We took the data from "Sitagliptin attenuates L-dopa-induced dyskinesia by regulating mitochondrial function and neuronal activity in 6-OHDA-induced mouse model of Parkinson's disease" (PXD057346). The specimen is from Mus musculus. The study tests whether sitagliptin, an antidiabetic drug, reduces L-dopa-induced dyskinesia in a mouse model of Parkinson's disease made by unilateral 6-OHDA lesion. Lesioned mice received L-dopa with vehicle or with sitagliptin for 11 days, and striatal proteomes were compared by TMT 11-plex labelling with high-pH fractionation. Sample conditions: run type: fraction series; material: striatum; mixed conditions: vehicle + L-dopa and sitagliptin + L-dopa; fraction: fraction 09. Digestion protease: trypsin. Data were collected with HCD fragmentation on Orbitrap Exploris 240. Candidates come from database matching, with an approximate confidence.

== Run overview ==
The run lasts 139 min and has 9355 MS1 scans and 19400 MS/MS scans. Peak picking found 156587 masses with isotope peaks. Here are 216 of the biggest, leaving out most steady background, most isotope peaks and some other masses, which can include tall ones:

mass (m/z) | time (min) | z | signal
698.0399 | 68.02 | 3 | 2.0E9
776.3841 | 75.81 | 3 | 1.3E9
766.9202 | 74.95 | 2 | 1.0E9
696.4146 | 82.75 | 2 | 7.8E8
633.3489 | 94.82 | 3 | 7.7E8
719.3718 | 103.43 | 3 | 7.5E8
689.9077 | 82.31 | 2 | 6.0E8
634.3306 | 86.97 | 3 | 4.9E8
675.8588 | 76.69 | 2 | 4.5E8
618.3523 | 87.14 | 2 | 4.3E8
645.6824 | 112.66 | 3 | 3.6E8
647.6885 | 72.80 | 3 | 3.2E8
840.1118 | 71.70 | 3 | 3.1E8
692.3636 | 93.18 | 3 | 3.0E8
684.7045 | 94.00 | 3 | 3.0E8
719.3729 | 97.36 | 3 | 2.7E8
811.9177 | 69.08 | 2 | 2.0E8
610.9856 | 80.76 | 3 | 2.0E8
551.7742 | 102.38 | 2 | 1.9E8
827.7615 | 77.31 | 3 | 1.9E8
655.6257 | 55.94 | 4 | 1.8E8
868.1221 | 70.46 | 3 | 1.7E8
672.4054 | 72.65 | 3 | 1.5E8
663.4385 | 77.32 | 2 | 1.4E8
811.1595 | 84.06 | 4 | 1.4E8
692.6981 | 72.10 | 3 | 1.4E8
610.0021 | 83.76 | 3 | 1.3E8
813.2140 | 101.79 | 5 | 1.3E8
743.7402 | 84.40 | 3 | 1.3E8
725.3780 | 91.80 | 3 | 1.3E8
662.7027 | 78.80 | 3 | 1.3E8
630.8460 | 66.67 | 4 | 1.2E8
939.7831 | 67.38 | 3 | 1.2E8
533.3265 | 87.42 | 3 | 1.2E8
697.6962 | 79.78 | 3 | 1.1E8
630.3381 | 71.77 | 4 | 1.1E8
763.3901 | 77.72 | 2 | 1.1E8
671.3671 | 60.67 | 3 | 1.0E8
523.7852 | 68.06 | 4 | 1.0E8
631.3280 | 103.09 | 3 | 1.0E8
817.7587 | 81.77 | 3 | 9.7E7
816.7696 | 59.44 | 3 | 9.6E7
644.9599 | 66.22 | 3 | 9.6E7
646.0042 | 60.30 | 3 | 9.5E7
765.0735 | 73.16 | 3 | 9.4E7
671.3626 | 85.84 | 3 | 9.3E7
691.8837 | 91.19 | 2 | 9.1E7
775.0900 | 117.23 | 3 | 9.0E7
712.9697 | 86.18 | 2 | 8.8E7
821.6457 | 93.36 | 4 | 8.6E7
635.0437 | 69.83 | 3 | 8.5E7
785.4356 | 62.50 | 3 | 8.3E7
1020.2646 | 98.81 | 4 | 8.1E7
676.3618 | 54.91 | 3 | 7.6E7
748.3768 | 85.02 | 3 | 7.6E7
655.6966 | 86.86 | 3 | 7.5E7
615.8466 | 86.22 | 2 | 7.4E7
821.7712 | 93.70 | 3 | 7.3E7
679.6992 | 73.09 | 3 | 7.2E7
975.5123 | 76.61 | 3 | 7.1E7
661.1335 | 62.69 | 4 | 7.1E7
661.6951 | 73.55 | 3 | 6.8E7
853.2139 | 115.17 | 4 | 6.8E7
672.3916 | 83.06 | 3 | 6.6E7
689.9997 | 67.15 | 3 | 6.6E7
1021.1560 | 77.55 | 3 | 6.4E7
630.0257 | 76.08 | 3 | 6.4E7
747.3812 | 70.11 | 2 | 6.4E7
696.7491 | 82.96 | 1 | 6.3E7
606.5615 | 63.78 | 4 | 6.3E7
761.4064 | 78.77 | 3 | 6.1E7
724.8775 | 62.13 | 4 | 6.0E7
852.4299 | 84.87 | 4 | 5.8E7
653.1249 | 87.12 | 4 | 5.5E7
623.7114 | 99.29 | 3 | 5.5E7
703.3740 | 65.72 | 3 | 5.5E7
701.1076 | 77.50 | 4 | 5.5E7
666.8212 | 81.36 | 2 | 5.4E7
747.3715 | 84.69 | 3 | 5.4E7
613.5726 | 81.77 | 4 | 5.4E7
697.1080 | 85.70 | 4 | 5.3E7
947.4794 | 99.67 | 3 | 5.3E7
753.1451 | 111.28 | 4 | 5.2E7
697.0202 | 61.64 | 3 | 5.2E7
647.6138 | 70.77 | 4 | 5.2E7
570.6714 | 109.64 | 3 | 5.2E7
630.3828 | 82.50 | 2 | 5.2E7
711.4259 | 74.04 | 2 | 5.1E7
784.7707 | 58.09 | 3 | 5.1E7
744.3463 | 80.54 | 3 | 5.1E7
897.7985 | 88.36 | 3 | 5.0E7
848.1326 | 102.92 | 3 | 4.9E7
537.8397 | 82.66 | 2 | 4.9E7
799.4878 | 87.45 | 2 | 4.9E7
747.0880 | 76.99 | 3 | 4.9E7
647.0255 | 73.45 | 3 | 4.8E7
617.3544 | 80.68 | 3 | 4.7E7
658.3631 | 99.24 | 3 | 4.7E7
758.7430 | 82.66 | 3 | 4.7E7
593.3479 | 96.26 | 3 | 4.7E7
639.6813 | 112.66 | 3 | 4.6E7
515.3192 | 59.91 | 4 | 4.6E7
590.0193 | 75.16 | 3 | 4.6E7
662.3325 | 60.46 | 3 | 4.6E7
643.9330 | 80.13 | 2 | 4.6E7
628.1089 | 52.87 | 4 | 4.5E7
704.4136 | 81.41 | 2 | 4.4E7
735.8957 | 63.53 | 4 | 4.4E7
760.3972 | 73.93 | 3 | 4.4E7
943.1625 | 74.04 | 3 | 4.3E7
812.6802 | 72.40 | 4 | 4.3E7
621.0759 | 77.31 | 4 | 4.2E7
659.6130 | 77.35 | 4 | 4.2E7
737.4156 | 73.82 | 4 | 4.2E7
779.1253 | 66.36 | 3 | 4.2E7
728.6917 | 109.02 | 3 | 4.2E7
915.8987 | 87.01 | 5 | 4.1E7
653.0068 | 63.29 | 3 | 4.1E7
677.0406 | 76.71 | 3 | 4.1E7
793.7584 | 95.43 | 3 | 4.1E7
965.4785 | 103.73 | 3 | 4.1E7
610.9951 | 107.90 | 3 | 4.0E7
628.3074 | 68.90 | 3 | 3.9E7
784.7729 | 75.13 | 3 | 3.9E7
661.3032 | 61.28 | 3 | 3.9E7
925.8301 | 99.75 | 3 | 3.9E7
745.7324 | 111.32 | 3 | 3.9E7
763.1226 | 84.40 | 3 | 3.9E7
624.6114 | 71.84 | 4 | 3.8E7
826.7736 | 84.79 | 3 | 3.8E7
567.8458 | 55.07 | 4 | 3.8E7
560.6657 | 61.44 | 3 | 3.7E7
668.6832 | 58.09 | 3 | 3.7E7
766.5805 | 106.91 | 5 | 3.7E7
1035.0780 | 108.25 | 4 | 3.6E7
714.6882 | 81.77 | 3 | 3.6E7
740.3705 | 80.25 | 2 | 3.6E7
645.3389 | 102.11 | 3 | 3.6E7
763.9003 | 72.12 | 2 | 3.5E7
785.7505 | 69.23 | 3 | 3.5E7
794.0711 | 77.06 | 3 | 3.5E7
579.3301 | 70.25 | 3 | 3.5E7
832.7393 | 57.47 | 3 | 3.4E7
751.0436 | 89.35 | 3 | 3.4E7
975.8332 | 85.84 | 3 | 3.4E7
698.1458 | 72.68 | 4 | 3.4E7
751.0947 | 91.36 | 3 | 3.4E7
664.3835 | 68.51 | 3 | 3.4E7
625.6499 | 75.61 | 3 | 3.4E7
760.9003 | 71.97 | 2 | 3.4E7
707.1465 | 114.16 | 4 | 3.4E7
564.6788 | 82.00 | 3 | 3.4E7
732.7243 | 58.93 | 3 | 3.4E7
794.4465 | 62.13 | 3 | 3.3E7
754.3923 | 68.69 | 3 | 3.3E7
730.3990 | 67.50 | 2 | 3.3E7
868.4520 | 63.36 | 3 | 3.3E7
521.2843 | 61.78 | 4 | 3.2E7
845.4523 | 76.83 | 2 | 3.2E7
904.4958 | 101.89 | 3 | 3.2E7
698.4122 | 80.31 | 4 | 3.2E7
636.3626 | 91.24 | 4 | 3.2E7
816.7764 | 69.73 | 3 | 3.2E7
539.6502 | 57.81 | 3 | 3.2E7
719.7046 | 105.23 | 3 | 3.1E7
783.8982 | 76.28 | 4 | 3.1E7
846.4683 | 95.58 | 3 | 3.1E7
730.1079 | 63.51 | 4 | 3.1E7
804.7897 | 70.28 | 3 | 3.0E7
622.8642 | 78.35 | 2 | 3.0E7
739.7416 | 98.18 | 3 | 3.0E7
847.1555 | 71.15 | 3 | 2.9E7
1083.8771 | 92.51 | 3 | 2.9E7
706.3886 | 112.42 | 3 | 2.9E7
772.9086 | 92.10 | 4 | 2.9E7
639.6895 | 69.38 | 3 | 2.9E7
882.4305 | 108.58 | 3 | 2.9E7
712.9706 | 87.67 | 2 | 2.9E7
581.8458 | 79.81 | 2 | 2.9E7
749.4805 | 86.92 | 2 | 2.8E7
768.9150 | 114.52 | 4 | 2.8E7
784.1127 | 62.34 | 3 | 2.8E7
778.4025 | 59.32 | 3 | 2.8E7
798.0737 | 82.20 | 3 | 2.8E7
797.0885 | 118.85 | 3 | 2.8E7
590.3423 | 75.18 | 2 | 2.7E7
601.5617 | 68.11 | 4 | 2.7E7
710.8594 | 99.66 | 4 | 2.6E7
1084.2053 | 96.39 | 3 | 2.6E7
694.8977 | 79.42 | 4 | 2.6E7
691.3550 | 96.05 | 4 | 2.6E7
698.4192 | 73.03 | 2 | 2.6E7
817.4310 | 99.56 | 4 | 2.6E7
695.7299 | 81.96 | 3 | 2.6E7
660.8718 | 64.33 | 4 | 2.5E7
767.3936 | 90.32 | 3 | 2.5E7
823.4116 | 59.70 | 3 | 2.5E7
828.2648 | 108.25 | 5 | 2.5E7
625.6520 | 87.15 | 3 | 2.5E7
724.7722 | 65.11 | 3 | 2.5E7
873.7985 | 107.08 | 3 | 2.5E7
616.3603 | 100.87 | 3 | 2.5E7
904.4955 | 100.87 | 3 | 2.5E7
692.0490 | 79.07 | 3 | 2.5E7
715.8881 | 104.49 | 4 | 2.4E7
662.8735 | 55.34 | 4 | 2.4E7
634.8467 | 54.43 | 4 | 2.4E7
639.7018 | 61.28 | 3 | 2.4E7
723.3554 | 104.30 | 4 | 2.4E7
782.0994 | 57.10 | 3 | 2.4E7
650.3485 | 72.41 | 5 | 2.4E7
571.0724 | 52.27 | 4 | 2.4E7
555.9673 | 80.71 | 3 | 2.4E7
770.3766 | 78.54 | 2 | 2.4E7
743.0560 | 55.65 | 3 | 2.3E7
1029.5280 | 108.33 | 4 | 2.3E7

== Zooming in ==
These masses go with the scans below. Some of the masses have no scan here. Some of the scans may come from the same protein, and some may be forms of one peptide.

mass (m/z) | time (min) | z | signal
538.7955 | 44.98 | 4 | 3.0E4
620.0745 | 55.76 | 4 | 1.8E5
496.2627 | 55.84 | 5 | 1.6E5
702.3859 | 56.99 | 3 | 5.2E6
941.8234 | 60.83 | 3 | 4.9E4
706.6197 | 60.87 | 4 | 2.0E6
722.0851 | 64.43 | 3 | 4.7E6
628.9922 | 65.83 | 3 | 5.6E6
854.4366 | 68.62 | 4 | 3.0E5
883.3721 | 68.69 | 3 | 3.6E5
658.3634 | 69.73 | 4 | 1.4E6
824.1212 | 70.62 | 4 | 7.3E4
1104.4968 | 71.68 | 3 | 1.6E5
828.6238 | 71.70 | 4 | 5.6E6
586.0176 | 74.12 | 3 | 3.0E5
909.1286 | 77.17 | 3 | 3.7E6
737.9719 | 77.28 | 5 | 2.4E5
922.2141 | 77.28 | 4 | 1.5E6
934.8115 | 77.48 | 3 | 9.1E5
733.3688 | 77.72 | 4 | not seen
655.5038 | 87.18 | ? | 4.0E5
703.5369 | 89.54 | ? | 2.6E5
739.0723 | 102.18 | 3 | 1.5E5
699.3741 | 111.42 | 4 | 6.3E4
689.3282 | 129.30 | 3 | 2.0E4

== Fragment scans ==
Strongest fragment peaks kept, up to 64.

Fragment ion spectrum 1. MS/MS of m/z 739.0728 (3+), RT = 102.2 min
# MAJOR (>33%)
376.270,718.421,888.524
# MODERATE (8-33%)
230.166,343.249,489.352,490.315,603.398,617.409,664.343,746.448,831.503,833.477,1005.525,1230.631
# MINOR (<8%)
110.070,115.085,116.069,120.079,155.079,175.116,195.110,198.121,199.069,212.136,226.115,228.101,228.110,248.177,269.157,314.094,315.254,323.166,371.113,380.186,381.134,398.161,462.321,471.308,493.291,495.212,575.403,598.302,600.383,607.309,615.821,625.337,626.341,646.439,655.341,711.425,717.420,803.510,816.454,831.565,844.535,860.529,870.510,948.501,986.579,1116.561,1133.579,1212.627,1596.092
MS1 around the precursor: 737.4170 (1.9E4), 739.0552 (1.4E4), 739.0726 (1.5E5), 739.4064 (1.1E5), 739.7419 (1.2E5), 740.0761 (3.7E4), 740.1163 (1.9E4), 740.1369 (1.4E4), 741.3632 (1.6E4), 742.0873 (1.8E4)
Candidates: unknown

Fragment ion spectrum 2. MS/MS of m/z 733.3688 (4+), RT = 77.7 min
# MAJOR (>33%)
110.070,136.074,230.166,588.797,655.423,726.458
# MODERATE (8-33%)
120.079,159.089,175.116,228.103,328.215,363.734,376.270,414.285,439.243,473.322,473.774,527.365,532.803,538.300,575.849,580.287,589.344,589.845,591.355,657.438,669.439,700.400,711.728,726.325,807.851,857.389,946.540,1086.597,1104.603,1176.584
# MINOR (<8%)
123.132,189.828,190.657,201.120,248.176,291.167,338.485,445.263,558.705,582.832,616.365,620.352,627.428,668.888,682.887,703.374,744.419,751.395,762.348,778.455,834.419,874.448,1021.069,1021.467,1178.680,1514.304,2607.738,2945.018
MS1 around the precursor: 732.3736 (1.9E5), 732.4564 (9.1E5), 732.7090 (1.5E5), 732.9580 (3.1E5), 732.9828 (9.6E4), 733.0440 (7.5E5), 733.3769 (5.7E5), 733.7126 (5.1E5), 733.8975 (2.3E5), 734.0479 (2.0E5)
Candidates: {"[+229.1629]-LAIQAYGASIVYC[+57.0215]DPSDESREK[+229.1629]": "99%"}
Peaks accounted for:
ion	m/z
y8++	588.80
b5+	726.46
imm(Y)	136.07
b4+	655.42
intact tag	230.17
y12++	857.39
y11++	807.85
y1+	376.27
b9-H2O+	1086.60
b3+	527.37
y10++	726.33
b2+	414.29
y8-NH3++	580.29
y5++	439.24
b7+	946.54
y8+	1176.58
b9+	1104.60
y16++	1021.47
internal-SI	201.12
a4+	627.43

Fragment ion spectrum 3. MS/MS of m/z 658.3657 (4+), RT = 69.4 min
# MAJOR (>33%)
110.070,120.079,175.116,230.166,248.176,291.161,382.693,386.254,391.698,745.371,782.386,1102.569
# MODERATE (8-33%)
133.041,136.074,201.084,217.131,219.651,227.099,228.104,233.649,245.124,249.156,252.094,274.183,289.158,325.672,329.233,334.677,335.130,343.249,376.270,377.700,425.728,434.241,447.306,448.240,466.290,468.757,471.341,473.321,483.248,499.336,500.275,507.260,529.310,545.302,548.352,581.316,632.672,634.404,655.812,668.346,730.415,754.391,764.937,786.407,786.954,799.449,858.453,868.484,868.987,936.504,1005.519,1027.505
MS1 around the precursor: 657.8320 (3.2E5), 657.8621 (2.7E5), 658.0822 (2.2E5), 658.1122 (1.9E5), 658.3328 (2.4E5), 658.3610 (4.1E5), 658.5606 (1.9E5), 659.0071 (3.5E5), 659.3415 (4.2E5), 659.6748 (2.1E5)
Candidates: {"[+229.1629]-VHDSNIYIK[+229.1629]PFLSSAPEVR": "99%"}
Peaks accounted for:
ion	m/z
intact tag	230.17
y10+	1102.57
b5++	391.70
imm(F)	120.08
imm(H)	110.07
b5+	782.39
b5-H2O++	382.69
b3++	291.16
y1+	175.12
y7+	745.37
b4++	334.68
imm(Y)	136.07
y11++	730.42
y2+	274.18
b3+	581.32
internal-YIK[+229.1629]	634.40
y13++ iso1	868.99
y4+	500.28
y12++	786.95
b1+	329.23
y13++	868.48
b2+	466.29
b6++	448.24
b4-H2O++	325.67
y8+	858.45
b2++	233.65
internal-PE	227.10
y4-NH3+	483.25
b4+	668.35
b9++	764.94
internal-PF	245.12
internal-PF-CO	217.13
a5+	754.39
internal-IK[+229.1629]	471.34
y9+	1005.52

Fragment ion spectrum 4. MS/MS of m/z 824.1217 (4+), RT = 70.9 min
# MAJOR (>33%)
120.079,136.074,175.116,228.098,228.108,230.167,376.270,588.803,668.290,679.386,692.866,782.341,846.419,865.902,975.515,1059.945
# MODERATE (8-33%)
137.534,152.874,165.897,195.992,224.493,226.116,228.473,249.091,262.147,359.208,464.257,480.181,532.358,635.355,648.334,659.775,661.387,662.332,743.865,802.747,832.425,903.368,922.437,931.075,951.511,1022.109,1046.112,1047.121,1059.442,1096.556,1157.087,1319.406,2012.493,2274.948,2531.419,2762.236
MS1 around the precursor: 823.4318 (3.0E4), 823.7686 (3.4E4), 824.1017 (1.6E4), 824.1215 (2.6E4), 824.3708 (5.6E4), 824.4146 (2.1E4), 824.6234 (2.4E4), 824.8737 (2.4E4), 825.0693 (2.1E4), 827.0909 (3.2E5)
Candidates: {"[+229.1629]-ESK[+229.1629]EEDFYEDLDRFEEN[-17.0265]GTQESR": "25%", "[+229.1629]-ESK[+229.1629]EEDFYEDLDRFEENGTQ[-17.0265]ESR": "10%", "something else": "65%"}
Same sequence; the site is what is uncertain.
Peaks accounted for (best match):
ion	m/z
b6++	588.80
intact tag	230.17
y11++	668.29
imm(Y)	136.07
y17++ iso1	1059.95
imm(F)	120.08
y13++	782.34
y1+	175.12
b10++	865.90
b8++	743.87
y17++	1059.44
y8+	903.37
y2+	262.15
b11++	922.44
y11-NH3++	659.78
b7++	662.33
b1+	359.21

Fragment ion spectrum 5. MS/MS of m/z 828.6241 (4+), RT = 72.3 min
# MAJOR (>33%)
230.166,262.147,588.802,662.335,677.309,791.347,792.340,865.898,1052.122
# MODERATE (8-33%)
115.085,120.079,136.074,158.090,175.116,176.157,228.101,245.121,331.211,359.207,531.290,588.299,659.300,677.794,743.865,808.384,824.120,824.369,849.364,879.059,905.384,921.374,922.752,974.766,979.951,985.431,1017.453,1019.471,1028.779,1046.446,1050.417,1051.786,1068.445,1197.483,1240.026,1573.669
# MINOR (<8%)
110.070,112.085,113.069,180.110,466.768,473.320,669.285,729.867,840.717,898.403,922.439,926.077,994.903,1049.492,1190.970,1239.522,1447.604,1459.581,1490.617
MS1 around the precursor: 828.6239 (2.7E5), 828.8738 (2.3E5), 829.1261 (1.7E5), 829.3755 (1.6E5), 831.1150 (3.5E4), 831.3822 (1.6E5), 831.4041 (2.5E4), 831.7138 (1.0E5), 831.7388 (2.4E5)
Candidates: {"[+229.1629]-ESK[+229.1629]EEDFYEDLDRFEEN[+0.9840]GTQESR": "99%"}
Peaks accounted for:
ion	m/z
b6++	588.80
y6+	677.31
y2+	262.15
y13++	791.35
b10++	865.90
intact tag	230.17
b7++	662.34
y7+	792.34
y1+	175.12
imm(F)	120.08
y17++	1068.45
b17+++	879.06
b8++	743.87
precursor-NH3++++	824.37
y8+	921.37
y9+	1050.42
b12++	979.95
b9++	808.38
imm(Y)	136.07
y10+	1197.48
b5++	531.29
precursor-H2O++++	824.12
y1-NH3+	158.09
b1+	359.21
y2-NH3+	245.12
b21+++	1017.45
a1+	331.21
y6-H2O+	659.30
b11++	922.44
b4++	466.77
b13-NH3++	1049.49
y16++	994.90
imm(R-NH3)	112.09
b16+++	840.72

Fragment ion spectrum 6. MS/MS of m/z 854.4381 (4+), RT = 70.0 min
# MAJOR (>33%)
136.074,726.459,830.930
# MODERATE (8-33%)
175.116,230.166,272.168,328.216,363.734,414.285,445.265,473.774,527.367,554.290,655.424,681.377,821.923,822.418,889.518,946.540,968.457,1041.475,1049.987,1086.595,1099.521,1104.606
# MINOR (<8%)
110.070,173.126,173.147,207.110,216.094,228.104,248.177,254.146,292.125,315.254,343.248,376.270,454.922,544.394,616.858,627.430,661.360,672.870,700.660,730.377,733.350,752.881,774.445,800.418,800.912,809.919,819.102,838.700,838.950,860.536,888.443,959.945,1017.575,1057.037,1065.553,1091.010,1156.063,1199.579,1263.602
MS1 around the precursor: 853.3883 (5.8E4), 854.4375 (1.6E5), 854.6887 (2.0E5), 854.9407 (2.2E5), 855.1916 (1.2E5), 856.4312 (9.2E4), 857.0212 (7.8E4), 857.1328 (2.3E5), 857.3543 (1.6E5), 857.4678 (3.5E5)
Relative to scan 2, this peptide measures about 484.28 Da heavier. Shared peaks include that scan's b2+, b3+, b4+, b5+, b7+ and b9+. Moved by the same mass, divided by the ion's charge: scan 2's y1+ to 860.54 (y5+ here), y5++ to 681.38 (y9++ here), y8++ to 830.93 (y12++ here), y10++ to 968.46 (y14++ here), y11++ to 1049.99 (y15++ here).
Candidates: {"[+229.1629]-LAIQAYGASIVYC[+57.0215]DPSDESREK[+229.1629]VTQR": "99%"}
Peaks accounted for:
ion	m/z
y12++	830.93
b5+	726.46
imm(Y)	136.07
b4+	655.42
y15++	1049.99
y12-NH3++	822.42
b3+	527.37
y12+++	554.29
y9++	681.38
y16++	1099.52
intact tag	230.17
b9-H2O+	1086.60
b9+	1104.61
b6+	889.52
b2+	414.29
y1+	175.12
y14++	968.46
b7+	946.54
y12-H2O++	821.92
y15-NH3++	1041.48
b8+	1017.58
y18++	1199.58
y20++	1263.60
internal-AYG	292.13
y8++	616.86
y16-NH3++	1091.01
b1+	343.25
y9-NH3++	672.87
y17++	1156.06
a1+	315.25
y13++	888.44
y14-NH3++	959.95
internal-GAS	216.09
a4+	627.43
y5+	860.54
y10-NH3++	730.38
y16+++	733.35

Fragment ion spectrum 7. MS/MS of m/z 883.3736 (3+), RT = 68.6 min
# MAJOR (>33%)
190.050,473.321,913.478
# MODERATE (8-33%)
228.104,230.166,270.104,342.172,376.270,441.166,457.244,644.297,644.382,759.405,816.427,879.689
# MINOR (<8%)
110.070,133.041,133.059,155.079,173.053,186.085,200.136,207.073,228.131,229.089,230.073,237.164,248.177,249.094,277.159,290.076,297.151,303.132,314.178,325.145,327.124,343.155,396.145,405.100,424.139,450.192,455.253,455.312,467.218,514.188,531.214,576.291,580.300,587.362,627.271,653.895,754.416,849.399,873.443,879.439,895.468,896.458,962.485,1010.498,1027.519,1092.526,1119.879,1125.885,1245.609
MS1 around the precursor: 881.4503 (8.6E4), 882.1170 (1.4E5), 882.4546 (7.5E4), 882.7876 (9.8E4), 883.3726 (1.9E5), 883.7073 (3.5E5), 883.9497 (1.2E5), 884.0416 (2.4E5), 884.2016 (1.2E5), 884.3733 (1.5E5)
Candidates: {"[+42.0106]-M[+15.9949]LNNLTDC[+57.0215]EDGDGGANPGDGNPK[+229.1629]": "99%"}
Peaks accounted for:
ion	m/z
y2+	473.32
b1+	190.05
y7+	913.48
y4+	644.38
intact tag	230.17
y7++	457.24
y1+	376.27
y6+	816.43
y5+	759.41
b5+	644.30
internal-LNN	342.17
internal-PGD	270.10
internal-PGDGN	441.17
b4+	531.21
internal-LN	228.13
internal-PGDG	327.12
b2+	303.13
y8+	1027.52
b4-NH3+	514.19
imm(C(cam))	133.04
y3+	587.36
y7-H2O+	895.47
b5-CH4SO+	580.30
b4-CH4SO+	467.22
y7-NH3+	896.46
internal-NN	229.09
internal-LN-CO	200.14
y8-NH3+	1010.50
internal-AN	186.09
b5-NH3+	627.27
internal-DC[+57.0215]E	405.10
internal-C[+57.0215]E	290.08
internal-PG	155.08
y2++	237.16
internal-DG	173.05
y4-NH3++	314.18
y2-H2O+	455.31
internal-GDG	230.07
internal-LNNL	455.25

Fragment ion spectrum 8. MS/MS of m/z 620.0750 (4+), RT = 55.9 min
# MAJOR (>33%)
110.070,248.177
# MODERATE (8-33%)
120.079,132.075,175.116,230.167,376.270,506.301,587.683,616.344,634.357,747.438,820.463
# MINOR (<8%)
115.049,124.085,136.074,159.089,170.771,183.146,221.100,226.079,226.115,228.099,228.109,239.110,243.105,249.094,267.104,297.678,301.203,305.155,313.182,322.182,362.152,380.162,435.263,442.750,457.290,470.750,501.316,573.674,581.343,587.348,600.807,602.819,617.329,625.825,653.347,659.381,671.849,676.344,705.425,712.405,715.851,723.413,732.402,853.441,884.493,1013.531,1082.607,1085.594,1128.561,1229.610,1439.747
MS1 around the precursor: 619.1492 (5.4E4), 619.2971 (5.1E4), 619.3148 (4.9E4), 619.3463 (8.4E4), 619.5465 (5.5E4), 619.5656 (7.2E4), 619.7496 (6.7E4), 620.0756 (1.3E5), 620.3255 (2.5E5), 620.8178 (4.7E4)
Candidates: {"[+229.1629]-NQHTLSQPLTDEHLQALFR": "99%"}
Peaks accounted for:
ion	m/z
imm(H)	110.07
y6+	747.44
y5+	634.36
intact tag	230.17
y4+	506.30
imm(F)	120.08
y1+	175.12
internal-EH-H2O	249.09
internal-HT	239.11
internal-EH	267.10
y7+	884.49
internal-HT-H2O	221.10
y8+	1013.53
y10+	1229.61
internal-LQA	313.18
y5-NH3+	617.33
y2-NH3+	305.16
y2+	322.18
y3+	435.26
y11++	671.85
y9+	1128.56
internal-QP	226.12
y12+	1439.75
y7++	442.75

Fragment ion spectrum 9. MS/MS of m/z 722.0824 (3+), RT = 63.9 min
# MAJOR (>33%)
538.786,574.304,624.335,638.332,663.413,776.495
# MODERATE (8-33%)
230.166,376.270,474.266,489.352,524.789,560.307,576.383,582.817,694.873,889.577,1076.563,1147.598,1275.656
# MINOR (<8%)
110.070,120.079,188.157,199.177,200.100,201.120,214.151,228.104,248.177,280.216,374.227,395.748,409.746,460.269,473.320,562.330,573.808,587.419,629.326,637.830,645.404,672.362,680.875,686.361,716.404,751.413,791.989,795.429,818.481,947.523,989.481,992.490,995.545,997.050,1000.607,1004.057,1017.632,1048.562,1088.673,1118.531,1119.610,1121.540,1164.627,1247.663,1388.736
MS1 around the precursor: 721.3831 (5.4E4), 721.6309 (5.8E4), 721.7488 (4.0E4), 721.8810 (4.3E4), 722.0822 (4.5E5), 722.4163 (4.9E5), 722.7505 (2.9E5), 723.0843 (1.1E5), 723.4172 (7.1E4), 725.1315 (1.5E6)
Candidates: {"[+229.1629]-K[+229.1629]C[+57.0215]AEEAQLISSLK[+229.1629]": "99%"}
Peaks accounted for:
ion	m/z
b7++	638.33
y4+	663.41
b5++	538.79
b6++	574.30
y5+	776.50
y1+	376.27
intact tag	230.17
y3+	576.38
b4++	474.27
b8++	694.87
y2+	489.35
y6+	889.58
b6+	1147.60
b5+	1076.56
b7+	1275.66
b4+	947.52
b9++	751.41
b1+	587.42
b8+	1388.74
y8+	1088.67
b3++	409.75
internal-AQ	200.10
b8-NH3++	686.36
a7+	1247.66
b7-H2O++	629.33
b2++	374.23
a6+	1119.61
y7-NH3+	1000.61
precursor-NH3+++	716.40
y4-H2O+	645.40
y7+	1017.63
b3+	818.48
internal-IS	201.12

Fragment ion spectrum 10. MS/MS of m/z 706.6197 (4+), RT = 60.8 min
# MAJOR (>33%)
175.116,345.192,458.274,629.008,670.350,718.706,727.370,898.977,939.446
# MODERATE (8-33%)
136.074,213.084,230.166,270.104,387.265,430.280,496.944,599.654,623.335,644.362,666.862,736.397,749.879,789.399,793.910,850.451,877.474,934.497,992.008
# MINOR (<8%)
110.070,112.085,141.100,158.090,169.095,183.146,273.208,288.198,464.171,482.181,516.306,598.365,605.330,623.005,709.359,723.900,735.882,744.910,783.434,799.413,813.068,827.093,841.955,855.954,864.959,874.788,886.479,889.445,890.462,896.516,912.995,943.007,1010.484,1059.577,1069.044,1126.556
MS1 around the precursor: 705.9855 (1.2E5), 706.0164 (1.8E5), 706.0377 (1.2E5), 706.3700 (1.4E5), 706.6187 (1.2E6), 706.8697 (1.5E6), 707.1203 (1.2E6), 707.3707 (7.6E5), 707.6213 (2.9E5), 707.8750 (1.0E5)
Candidates: {"[+229.1629]-DLPDGPDAPIDRQQYLRQEVLR": "99%"}
Peaks accounted for:
ion	m/z
y15+++	629.01
b4+	670.35
b2+	458.27
y18+++	718.71
y14-NH3++	898.98
y1+	175.12
b1+	345.19
b7+	939.45
b5+	727.37
y11+++	496.94
y15-NH3++	934.50
y13-NH3++	850.45
internal-PD	213.08
y12-NH3++	793.91
internal-PDG	270.10
y11-NH3++	736.40
a2+	430.28
imm(Y)	136.07
y5+	644.36
y20+++	789.40
y10++	666.86
intact tag	230.17
y3+	387.27
y16-NH3++	992.01
y18-NH3++	1069.04
y6-NH3+	783.43
y11++	744.91
internal-PDGPD	482.18
y14+++	605.33
y2+	288.20
y21+++	827.09
imm(R-NH3)	112.09
y1-NH3+	158.09
internal-AP-CO	141.10
y4+	516.31
b5-H2O+	709.36
y15++	943.01
b8+	1010.48
y19-NH3++	1126.56
internal-AP	169.10
b19+++	813.07
y8-NH3+	1059.58
y7-NH3+	896.52

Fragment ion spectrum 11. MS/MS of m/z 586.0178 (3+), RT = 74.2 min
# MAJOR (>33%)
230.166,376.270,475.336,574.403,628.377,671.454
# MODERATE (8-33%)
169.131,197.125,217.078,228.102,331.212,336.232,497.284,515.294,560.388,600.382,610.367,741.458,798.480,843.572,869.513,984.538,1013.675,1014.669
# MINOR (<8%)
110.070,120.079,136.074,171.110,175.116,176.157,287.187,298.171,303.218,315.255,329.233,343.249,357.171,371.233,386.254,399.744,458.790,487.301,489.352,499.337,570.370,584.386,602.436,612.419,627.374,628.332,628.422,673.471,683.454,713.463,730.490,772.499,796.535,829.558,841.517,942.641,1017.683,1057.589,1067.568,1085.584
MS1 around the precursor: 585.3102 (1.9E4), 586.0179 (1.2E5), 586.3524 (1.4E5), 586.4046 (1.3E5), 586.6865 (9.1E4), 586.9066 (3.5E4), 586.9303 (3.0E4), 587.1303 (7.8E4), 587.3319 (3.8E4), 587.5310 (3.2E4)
Candidates: {"[+229.1629]-TPSLLGADTPVVK[+229.1629]": "99%"}
Peaks accounted for:
ion	m/z
b4+	628.38
y2+	475.34
y4+	671.45
y1+	376.27
intact tag	230.17
y3+	574.40
b3+	515.29
b6+	798.48
internal-PV-CO	169.13
b5+	741.46
b8+	984.54
b1+	331.21
a4+	600.38
internal-PV	197.13
y4++	336.23
b7+	869.51
b4-H2O+	610.37
internal-DT	217.08
b3-H2O+	497.28
b9+	1085.58
y5+	772.50
a5+	713.46
a3+	487.30
internal-LG	171.11
a7+	841.52
b9-H2O+	1067.57
a1+	303.22
a9+	1057.59
internal-LGAD	357.17
internal-PSL	298.17

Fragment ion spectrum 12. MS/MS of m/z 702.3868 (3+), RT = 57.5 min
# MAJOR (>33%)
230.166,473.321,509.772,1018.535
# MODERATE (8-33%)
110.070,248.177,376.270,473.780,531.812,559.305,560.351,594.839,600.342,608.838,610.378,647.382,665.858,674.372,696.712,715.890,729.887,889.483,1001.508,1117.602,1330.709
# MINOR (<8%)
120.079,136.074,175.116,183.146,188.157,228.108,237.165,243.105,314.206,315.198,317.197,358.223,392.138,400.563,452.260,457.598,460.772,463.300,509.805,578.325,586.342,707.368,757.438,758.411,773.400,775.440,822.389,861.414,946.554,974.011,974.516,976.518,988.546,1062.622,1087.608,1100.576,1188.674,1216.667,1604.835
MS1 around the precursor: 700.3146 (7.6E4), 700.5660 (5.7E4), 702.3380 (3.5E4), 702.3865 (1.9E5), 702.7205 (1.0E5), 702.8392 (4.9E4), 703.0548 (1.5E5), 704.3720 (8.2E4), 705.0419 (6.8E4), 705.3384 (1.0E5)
Candidates: {"[+229.1629]-QLRFEDVVNQSSPK[+229.1629]": "99%"}
Peaks accounted for:
ion	m/z
b6++	509.77
y2+	473.32
intact tag	230.17
b6+	1018.54
y4+	647.38
y1+	376.27
b9++	665.86
b7++	559.31
b6-NH3+	1001.51
b8++	608.84
y3+	560.35
y6+	889.48
b9+	1330.71
b10++	729.89
b7+	1117.60
precursor-NH3+++	696.71
b3-NH3+	610.38
a8+	1188.67
b5++	452.26
y5+	775.44
b4-NH3+	757.44
b11++	773.40
imm(F)	120.08
b3++	314.21
b1+	358.22
b7-NH3+	1100.58
y2++	237.17
internal-NQ	243.11
y5-NH3+	758.41
b8+	1216.67
y7+	988.55
internal-FED	392.14
y8+	1087.61

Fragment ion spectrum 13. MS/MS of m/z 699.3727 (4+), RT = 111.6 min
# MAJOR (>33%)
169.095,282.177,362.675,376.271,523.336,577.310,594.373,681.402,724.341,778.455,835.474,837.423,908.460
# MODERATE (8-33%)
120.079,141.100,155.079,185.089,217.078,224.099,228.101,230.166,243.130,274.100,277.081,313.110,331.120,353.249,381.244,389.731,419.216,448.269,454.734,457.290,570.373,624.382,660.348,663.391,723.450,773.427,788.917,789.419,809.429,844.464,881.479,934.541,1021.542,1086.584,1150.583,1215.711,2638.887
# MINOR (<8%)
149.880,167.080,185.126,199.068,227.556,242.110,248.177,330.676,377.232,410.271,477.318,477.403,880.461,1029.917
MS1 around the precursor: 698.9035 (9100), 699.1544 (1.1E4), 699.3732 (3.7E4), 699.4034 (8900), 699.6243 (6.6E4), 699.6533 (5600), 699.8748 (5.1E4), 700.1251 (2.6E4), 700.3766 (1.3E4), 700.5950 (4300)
Candidates: {"[+229.1629]-FAEM[+15.9949]LALESEGGVPALVGPSAFK[+229.1629]": "99%"}
Peaks accounted for:
ion	m/z
b4+	724.34
y6+	835.47
b6+	908.46
y1+	376.27
y2+	523.34
y5+	778.46
internal-PA	169.10
y3+	594.37
b3+	577.31
y4+	681.40
internal-PAL	282.18
b5+	837.42
intact tag	230.17
b6-CH4SO+	844.46
b4-CH4SO+	660.35
b2+	448.27
b7+	1021.54
b8+	1150.58
internal-PA-CO	141.10
y7+	934.54
b5-CH4SO+	773.43
imm(F)	120.08
y10+	1215.71
internal-VPAL	381.24
internal-LE	243.13
internal-GP	155.08
a5+	809.43
internal-SEG	274.10
internal-SEGG	331.12
internal-EM[+15.9949]	277.08
internal-PS	185.09
y5++	389.73
internal-GPS-H2O	224.10
y4-H2O+	663.39
b8-CH4SO+	1086.58
internal-ES	217.08
internal-PS-H2O	167.08
internal-GPS	242.11
internal-LA	185.13
a6+	880.46
b1+	377.23
internal-ES-H2O	199.07

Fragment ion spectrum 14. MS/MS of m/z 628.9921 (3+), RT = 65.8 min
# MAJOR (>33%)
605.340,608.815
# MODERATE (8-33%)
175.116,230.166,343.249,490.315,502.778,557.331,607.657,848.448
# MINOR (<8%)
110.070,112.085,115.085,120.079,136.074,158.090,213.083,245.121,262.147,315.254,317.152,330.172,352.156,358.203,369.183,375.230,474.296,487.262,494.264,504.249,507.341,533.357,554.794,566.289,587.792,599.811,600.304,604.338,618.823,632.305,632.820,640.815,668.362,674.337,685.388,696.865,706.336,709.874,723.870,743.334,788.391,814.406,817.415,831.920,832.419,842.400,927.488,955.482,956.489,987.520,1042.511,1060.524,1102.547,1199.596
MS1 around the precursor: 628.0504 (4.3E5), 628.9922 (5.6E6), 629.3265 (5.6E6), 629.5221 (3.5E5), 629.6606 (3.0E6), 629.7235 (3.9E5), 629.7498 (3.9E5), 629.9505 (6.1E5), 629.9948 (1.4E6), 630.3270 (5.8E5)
Candidates: {"[+229.1629]-IFDPDRYQM[+15.9949]VISR": "99%"}
Peaks accounted for:
ion	m/z
y10-CH4SO++	608.82
b3+	605.34
intact tag	230.17
y1+	175.12
precursor-CH4SO+++	607.66
y7-CH4SO+	848.45
b1+	343.25
y5-CH4SO+	557.33
b2+	490.32
y10++	640.82
y6-CH4SO+	685.39
a1+	315.25
imm(Y)	136.07
b5+	817.42
b8++	632.82
y2-NH3+	245.12
imm(R-NH3)	112.09
y10-NH3++	632.31
y4+	474.30
y1-NH3+	158.09
b6-NH3+	956.49
y3+	375.23
y2+	262.15
imm(F)	120.08
b9++	706.34
b6++	487.26
internal-PDR	369.18
y3-NH3+	358.20

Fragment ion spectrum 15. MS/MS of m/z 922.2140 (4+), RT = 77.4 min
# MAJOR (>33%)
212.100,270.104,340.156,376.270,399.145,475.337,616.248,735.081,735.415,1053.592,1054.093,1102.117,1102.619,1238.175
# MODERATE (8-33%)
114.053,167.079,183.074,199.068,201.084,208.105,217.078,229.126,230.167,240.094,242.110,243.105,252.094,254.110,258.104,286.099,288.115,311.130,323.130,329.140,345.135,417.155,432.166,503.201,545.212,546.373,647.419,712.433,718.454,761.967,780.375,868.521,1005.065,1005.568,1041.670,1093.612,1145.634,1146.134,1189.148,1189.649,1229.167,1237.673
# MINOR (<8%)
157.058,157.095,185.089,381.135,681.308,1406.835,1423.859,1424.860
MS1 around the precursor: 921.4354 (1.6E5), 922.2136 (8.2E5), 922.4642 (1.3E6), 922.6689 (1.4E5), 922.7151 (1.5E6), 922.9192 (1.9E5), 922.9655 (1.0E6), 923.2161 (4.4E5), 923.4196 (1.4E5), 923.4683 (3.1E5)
Candidates: {"[+42.0106]-ASSEQAEQPNQPSSPPGSENVVPREPLIATAVK[+229.1629]": "99%"}
Peaks accounted for:
ion	m/z
y19++ iso1	1102.62
y19+++ iso1	735.42
y22++ iso1	1238.18
y18++ iso1	1054.09
internal-QPN	340.16
y1+	376.27
y19++	1102.12
y2+	475.34
y18++	1053.59
y19+++	735.08
internal-PN	212.10
b3-H2O+	270.10
b4-H2O+	399.15
b6+	616.25
y22++	1237.67
y11++	712.43
y5+	718.45
y3+	546.37
y4+	647.42
intact tag	230.17
y17++ iso1	1005.57
b4+	417.16
y21++ iso1	1189.65
b2+	201.08
internal-EQA	329.14
y12++	761.97
b5+	545.21
y14++	868.52
y22-NH3++	1229.17
y19-NH3++	1093.61
internal-EQ-H2O	240.09
y17++	1005.07
b2-H2O+	183.07
internal-SE-H2O	199.07
b1+	114.05
internal-PS-H2O	167.08
b3+	288.12
internal-SSEQ	432.17
y8+	1041.67
internal-EQ	258.10
internal-SEQ	345.14
internal-SE	217.08
internal-EQA-H2O	311.13
internal-NQ	243.11
y21++	1189.15
internal-PGS	242.11
y20++	1145.63
internal-PS-CO	157.10
y11+ iso1	1424.86
y11-NH3+	1406.84
y11+	1423.86
internal-PS	185.09

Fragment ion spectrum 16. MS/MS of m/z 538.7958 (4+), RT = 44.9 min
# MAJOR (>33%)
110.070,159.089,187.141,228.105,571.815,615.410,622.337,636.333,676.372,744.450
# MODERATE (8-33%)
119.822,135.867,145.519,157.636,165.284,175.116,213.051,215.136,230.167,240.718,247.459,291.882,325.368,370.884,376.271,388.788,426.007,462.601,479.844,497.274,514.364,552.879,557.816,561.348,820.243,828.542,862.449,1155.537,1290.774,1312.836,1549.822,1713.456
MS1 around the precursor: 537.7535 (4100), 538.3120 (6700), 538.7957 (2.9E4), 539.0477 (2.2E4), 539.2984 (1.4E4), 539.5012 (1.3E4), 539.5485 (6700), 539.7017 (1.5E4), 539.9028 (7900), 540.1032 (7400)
Candidates: {"[+229.1629]-TLREQGVEEHETLLLR": "90%"}
Peaks accounted for:
ion	m/z
imm(H)	110.07
b8++	571.82
b9++	636.33
y6+	744.45
y5+	615.41
y1+	175.12
intact tag	230.17
y4+	514.36

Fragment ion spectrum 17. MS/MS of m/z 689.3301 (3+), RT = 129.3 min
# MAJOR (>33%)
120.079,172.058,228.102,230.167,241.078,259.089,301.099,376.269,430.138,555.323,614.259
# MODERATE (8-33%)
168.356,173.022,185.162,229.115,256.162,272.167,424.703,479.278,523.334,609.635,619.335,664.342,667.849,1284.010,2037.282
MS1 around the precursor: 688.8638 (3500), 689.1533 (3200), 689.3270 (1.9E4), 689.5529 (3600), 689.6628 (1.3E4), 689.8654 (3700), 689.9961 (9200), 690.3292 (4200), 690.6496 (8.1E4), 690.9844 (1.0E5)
Candidates: unknown

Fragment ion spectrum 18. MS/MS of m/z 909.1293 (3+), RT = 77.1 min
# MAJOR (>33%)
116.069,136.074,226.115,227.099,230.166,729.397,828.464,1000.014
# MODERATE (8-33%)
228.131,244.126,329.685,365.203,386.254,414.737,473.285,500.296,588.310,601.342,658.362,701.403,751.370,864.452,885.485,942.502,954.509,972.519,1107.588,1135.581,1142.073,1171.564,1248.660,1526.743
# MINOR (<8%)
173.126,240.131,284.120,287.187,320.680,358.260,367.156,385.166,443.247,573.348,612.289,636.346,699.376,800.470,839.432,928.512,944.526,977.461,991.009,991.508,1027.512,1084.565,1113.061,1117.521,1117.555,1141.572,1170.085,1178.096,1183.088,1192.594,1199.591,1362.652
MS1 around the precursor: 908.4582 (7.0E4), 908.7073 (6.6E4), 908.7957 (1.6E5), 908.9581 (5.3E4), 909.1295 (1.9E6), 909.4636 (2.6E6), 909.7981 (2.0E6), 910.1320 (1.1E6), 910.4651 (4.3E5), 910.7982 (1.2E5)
Candidates: {"[+229.1629]-GVNTGAVGSYIYDK[+229.1629]DPEGTVQP": "99%"}
Peaks accounted for:
ion	m/z
b6+	729.40
imm(Y)	136.07
y2-NH3+	227.10
y1+	116.07
b15++	1000.01
y2-H2O+	226.12
intact tag	230.17
b7+	828.46
b5+	658.36
b9-H2O+	954.51
internal-YDK[+229.1629]D	751.37
b9+	972.52
b10+	1135.58
internal-DK[+229.1629]	473.29
b8+	885.49
a6+	701.40
b3+	500.30
b4+	601.34
internal-DK[+229.1629]D	588.31
b13+	1526.74
b2+	386.25
b14++	942.50
a10+	1107.59
b11+	1248.66
y2+	244.13
b18++ iso1	1142.07
internal-VQ	228.13
b19-H2O++	1183.09
a7+	800.47
b15-NH3++	991.51
a4+	573.35
b1+	287.19
a9+	944.53
a2+	358.26
b17++	1113.06
b18++	1141.57
internal-PEG	284.12
internal-YDK[+229.1629]	636.35
internal-PEGT	385.17
y6-H2O+	612.29
internal-K[+229.1629]DPE	699.38
b15-H2O++	991.01

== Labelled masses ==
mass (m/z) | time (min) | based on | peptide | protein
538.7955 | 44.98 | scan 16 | [+229.1629]-TLREQGVEEHETLLLR | Tln1
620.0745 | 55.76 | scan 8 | [+229.1629]-NQHTLSQPLTDEHLQALFR | Epm2aip1
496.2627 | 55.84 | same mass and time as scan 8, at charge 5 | [+229.1629]-NQHTLSQPLTDEHLQALFR | Epm2aip1
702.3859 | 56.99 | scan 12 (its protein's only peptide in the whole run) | [+229.1629]-QLRFEDVVNQSSPK[+229.1629] | Tial1 (rests on one peptide)
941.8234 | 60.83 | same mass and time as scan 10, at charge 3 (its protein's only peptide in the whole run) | [+229.1629]-DLPDGPDAPIDRQQYLRQEVLR | Snap29 (rests on one peptide)
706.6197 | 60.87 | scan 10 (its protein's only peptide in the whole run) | [+229.1629]-DLPDGPDAPIDRQQYLRQEVLR | Snap29 (rests on one peptide)
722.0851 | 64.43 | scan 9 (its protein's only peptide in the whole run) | [+229.1629]-K[+229.1629]C[+57.0215]AEEAQLISSLK[+229.1629] | Eps15 (rests on one peptide)
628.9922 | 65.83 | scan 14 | [+229.1629]-IFDPDRYQM[+15.9949]VISR | Epm2aip1
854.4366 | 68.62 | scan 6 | [+229.1629]-LAIQAYGASIVYC[+57.0215]DPSDESREK[+229.1629]VTQR | Srr
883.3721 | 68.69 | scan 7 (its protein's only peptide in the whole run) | [+42.0106]-M[+15.9949]LNNLTDC[+57.0215]EDGDGGANPGDGNPK[+229.1629] | Slc12a5 (or a close relative) (rests on one peptide)
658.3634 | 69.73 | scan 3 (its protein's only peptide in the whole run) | [+229.1629]-VHDSNIYIK[+229.1629]PFLSSAPEVR | Ppm1h (rests on one peptide)
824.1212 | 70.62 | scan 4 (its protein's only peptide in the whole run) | [+229.1629]-ESK[+229.1629]EEDFYEDLDRFEEN[-17.0265]GTQESR (only a guess) | Gucy1b1, if the peptide is right (rests on one peptide)
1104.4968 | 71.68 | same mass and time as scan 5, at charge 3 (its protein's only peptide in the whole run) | [+229.1629]-ESK[+229.1629]EEDFYEDLDRFEEN[+0.9840]GTQESR | Gucy1b1 (rests on one peptide)
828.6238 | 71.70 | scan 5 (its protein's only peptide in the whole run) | [+229.1629]-ESK[+229.1629]EEDFYEDLDRFEEN[+0.9840]GTQESR | Gucy1b1 (rests on one peptide)
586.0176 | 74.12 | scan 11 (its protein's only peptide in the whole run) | [+229.1629]-TPSLLGADTPVVK[+229.1629] | Garem2 (rests on one peptide)
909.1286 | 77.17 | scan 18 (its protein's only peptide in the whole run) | [+229.1629]-GVNTGAVGSYIYDK[+229.1629]DPEGTVQP | Crip2 (rests on one peptide)
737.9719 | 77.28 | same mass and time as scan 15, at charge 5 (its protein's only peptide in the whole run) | [+42.0106]-ASSEQAEQPNQPSSPPGSENVVPREPLIATAVK[+229.1629] | Pex14 (rests on one peptide)
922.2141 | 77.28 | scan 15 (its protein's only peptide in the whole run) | [+42.0106]-ASSEQAEQPNQPSSPPGSENVVPREPLIATAVK[+229.1629] | Pex14 (rests on one peptide)
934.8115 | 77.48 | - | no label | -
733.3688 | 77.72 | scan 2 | [+229.1629]-LAIQAYGASIVYC[+57.0215]DPSDESREK[+229.1629] | Srr
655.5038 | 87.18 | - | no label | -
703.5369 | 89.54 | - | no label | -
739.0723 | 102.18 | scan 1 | no label | -
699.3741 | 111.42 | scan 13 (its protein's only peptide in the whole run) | [+229.1629]-FAEM[+15.9949]LALESEGGVPALVGPSAFK[+229.1629] | Unc5a (rests on one peptide)
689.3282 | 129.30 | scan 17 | no label | -

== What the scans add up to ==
- Scans 2 and 6: 2 peptides of Serine racemase (Srr, Q9QZX7). These scans cover residues 116-141 of its 339 residues.
- Scans 8 and 14: 2 peptides of EPM2A-interacting protein 1 (Epm2aip1, Q8VEH5). These scans cover residues 455-467 and 568-586 of its 606 residues.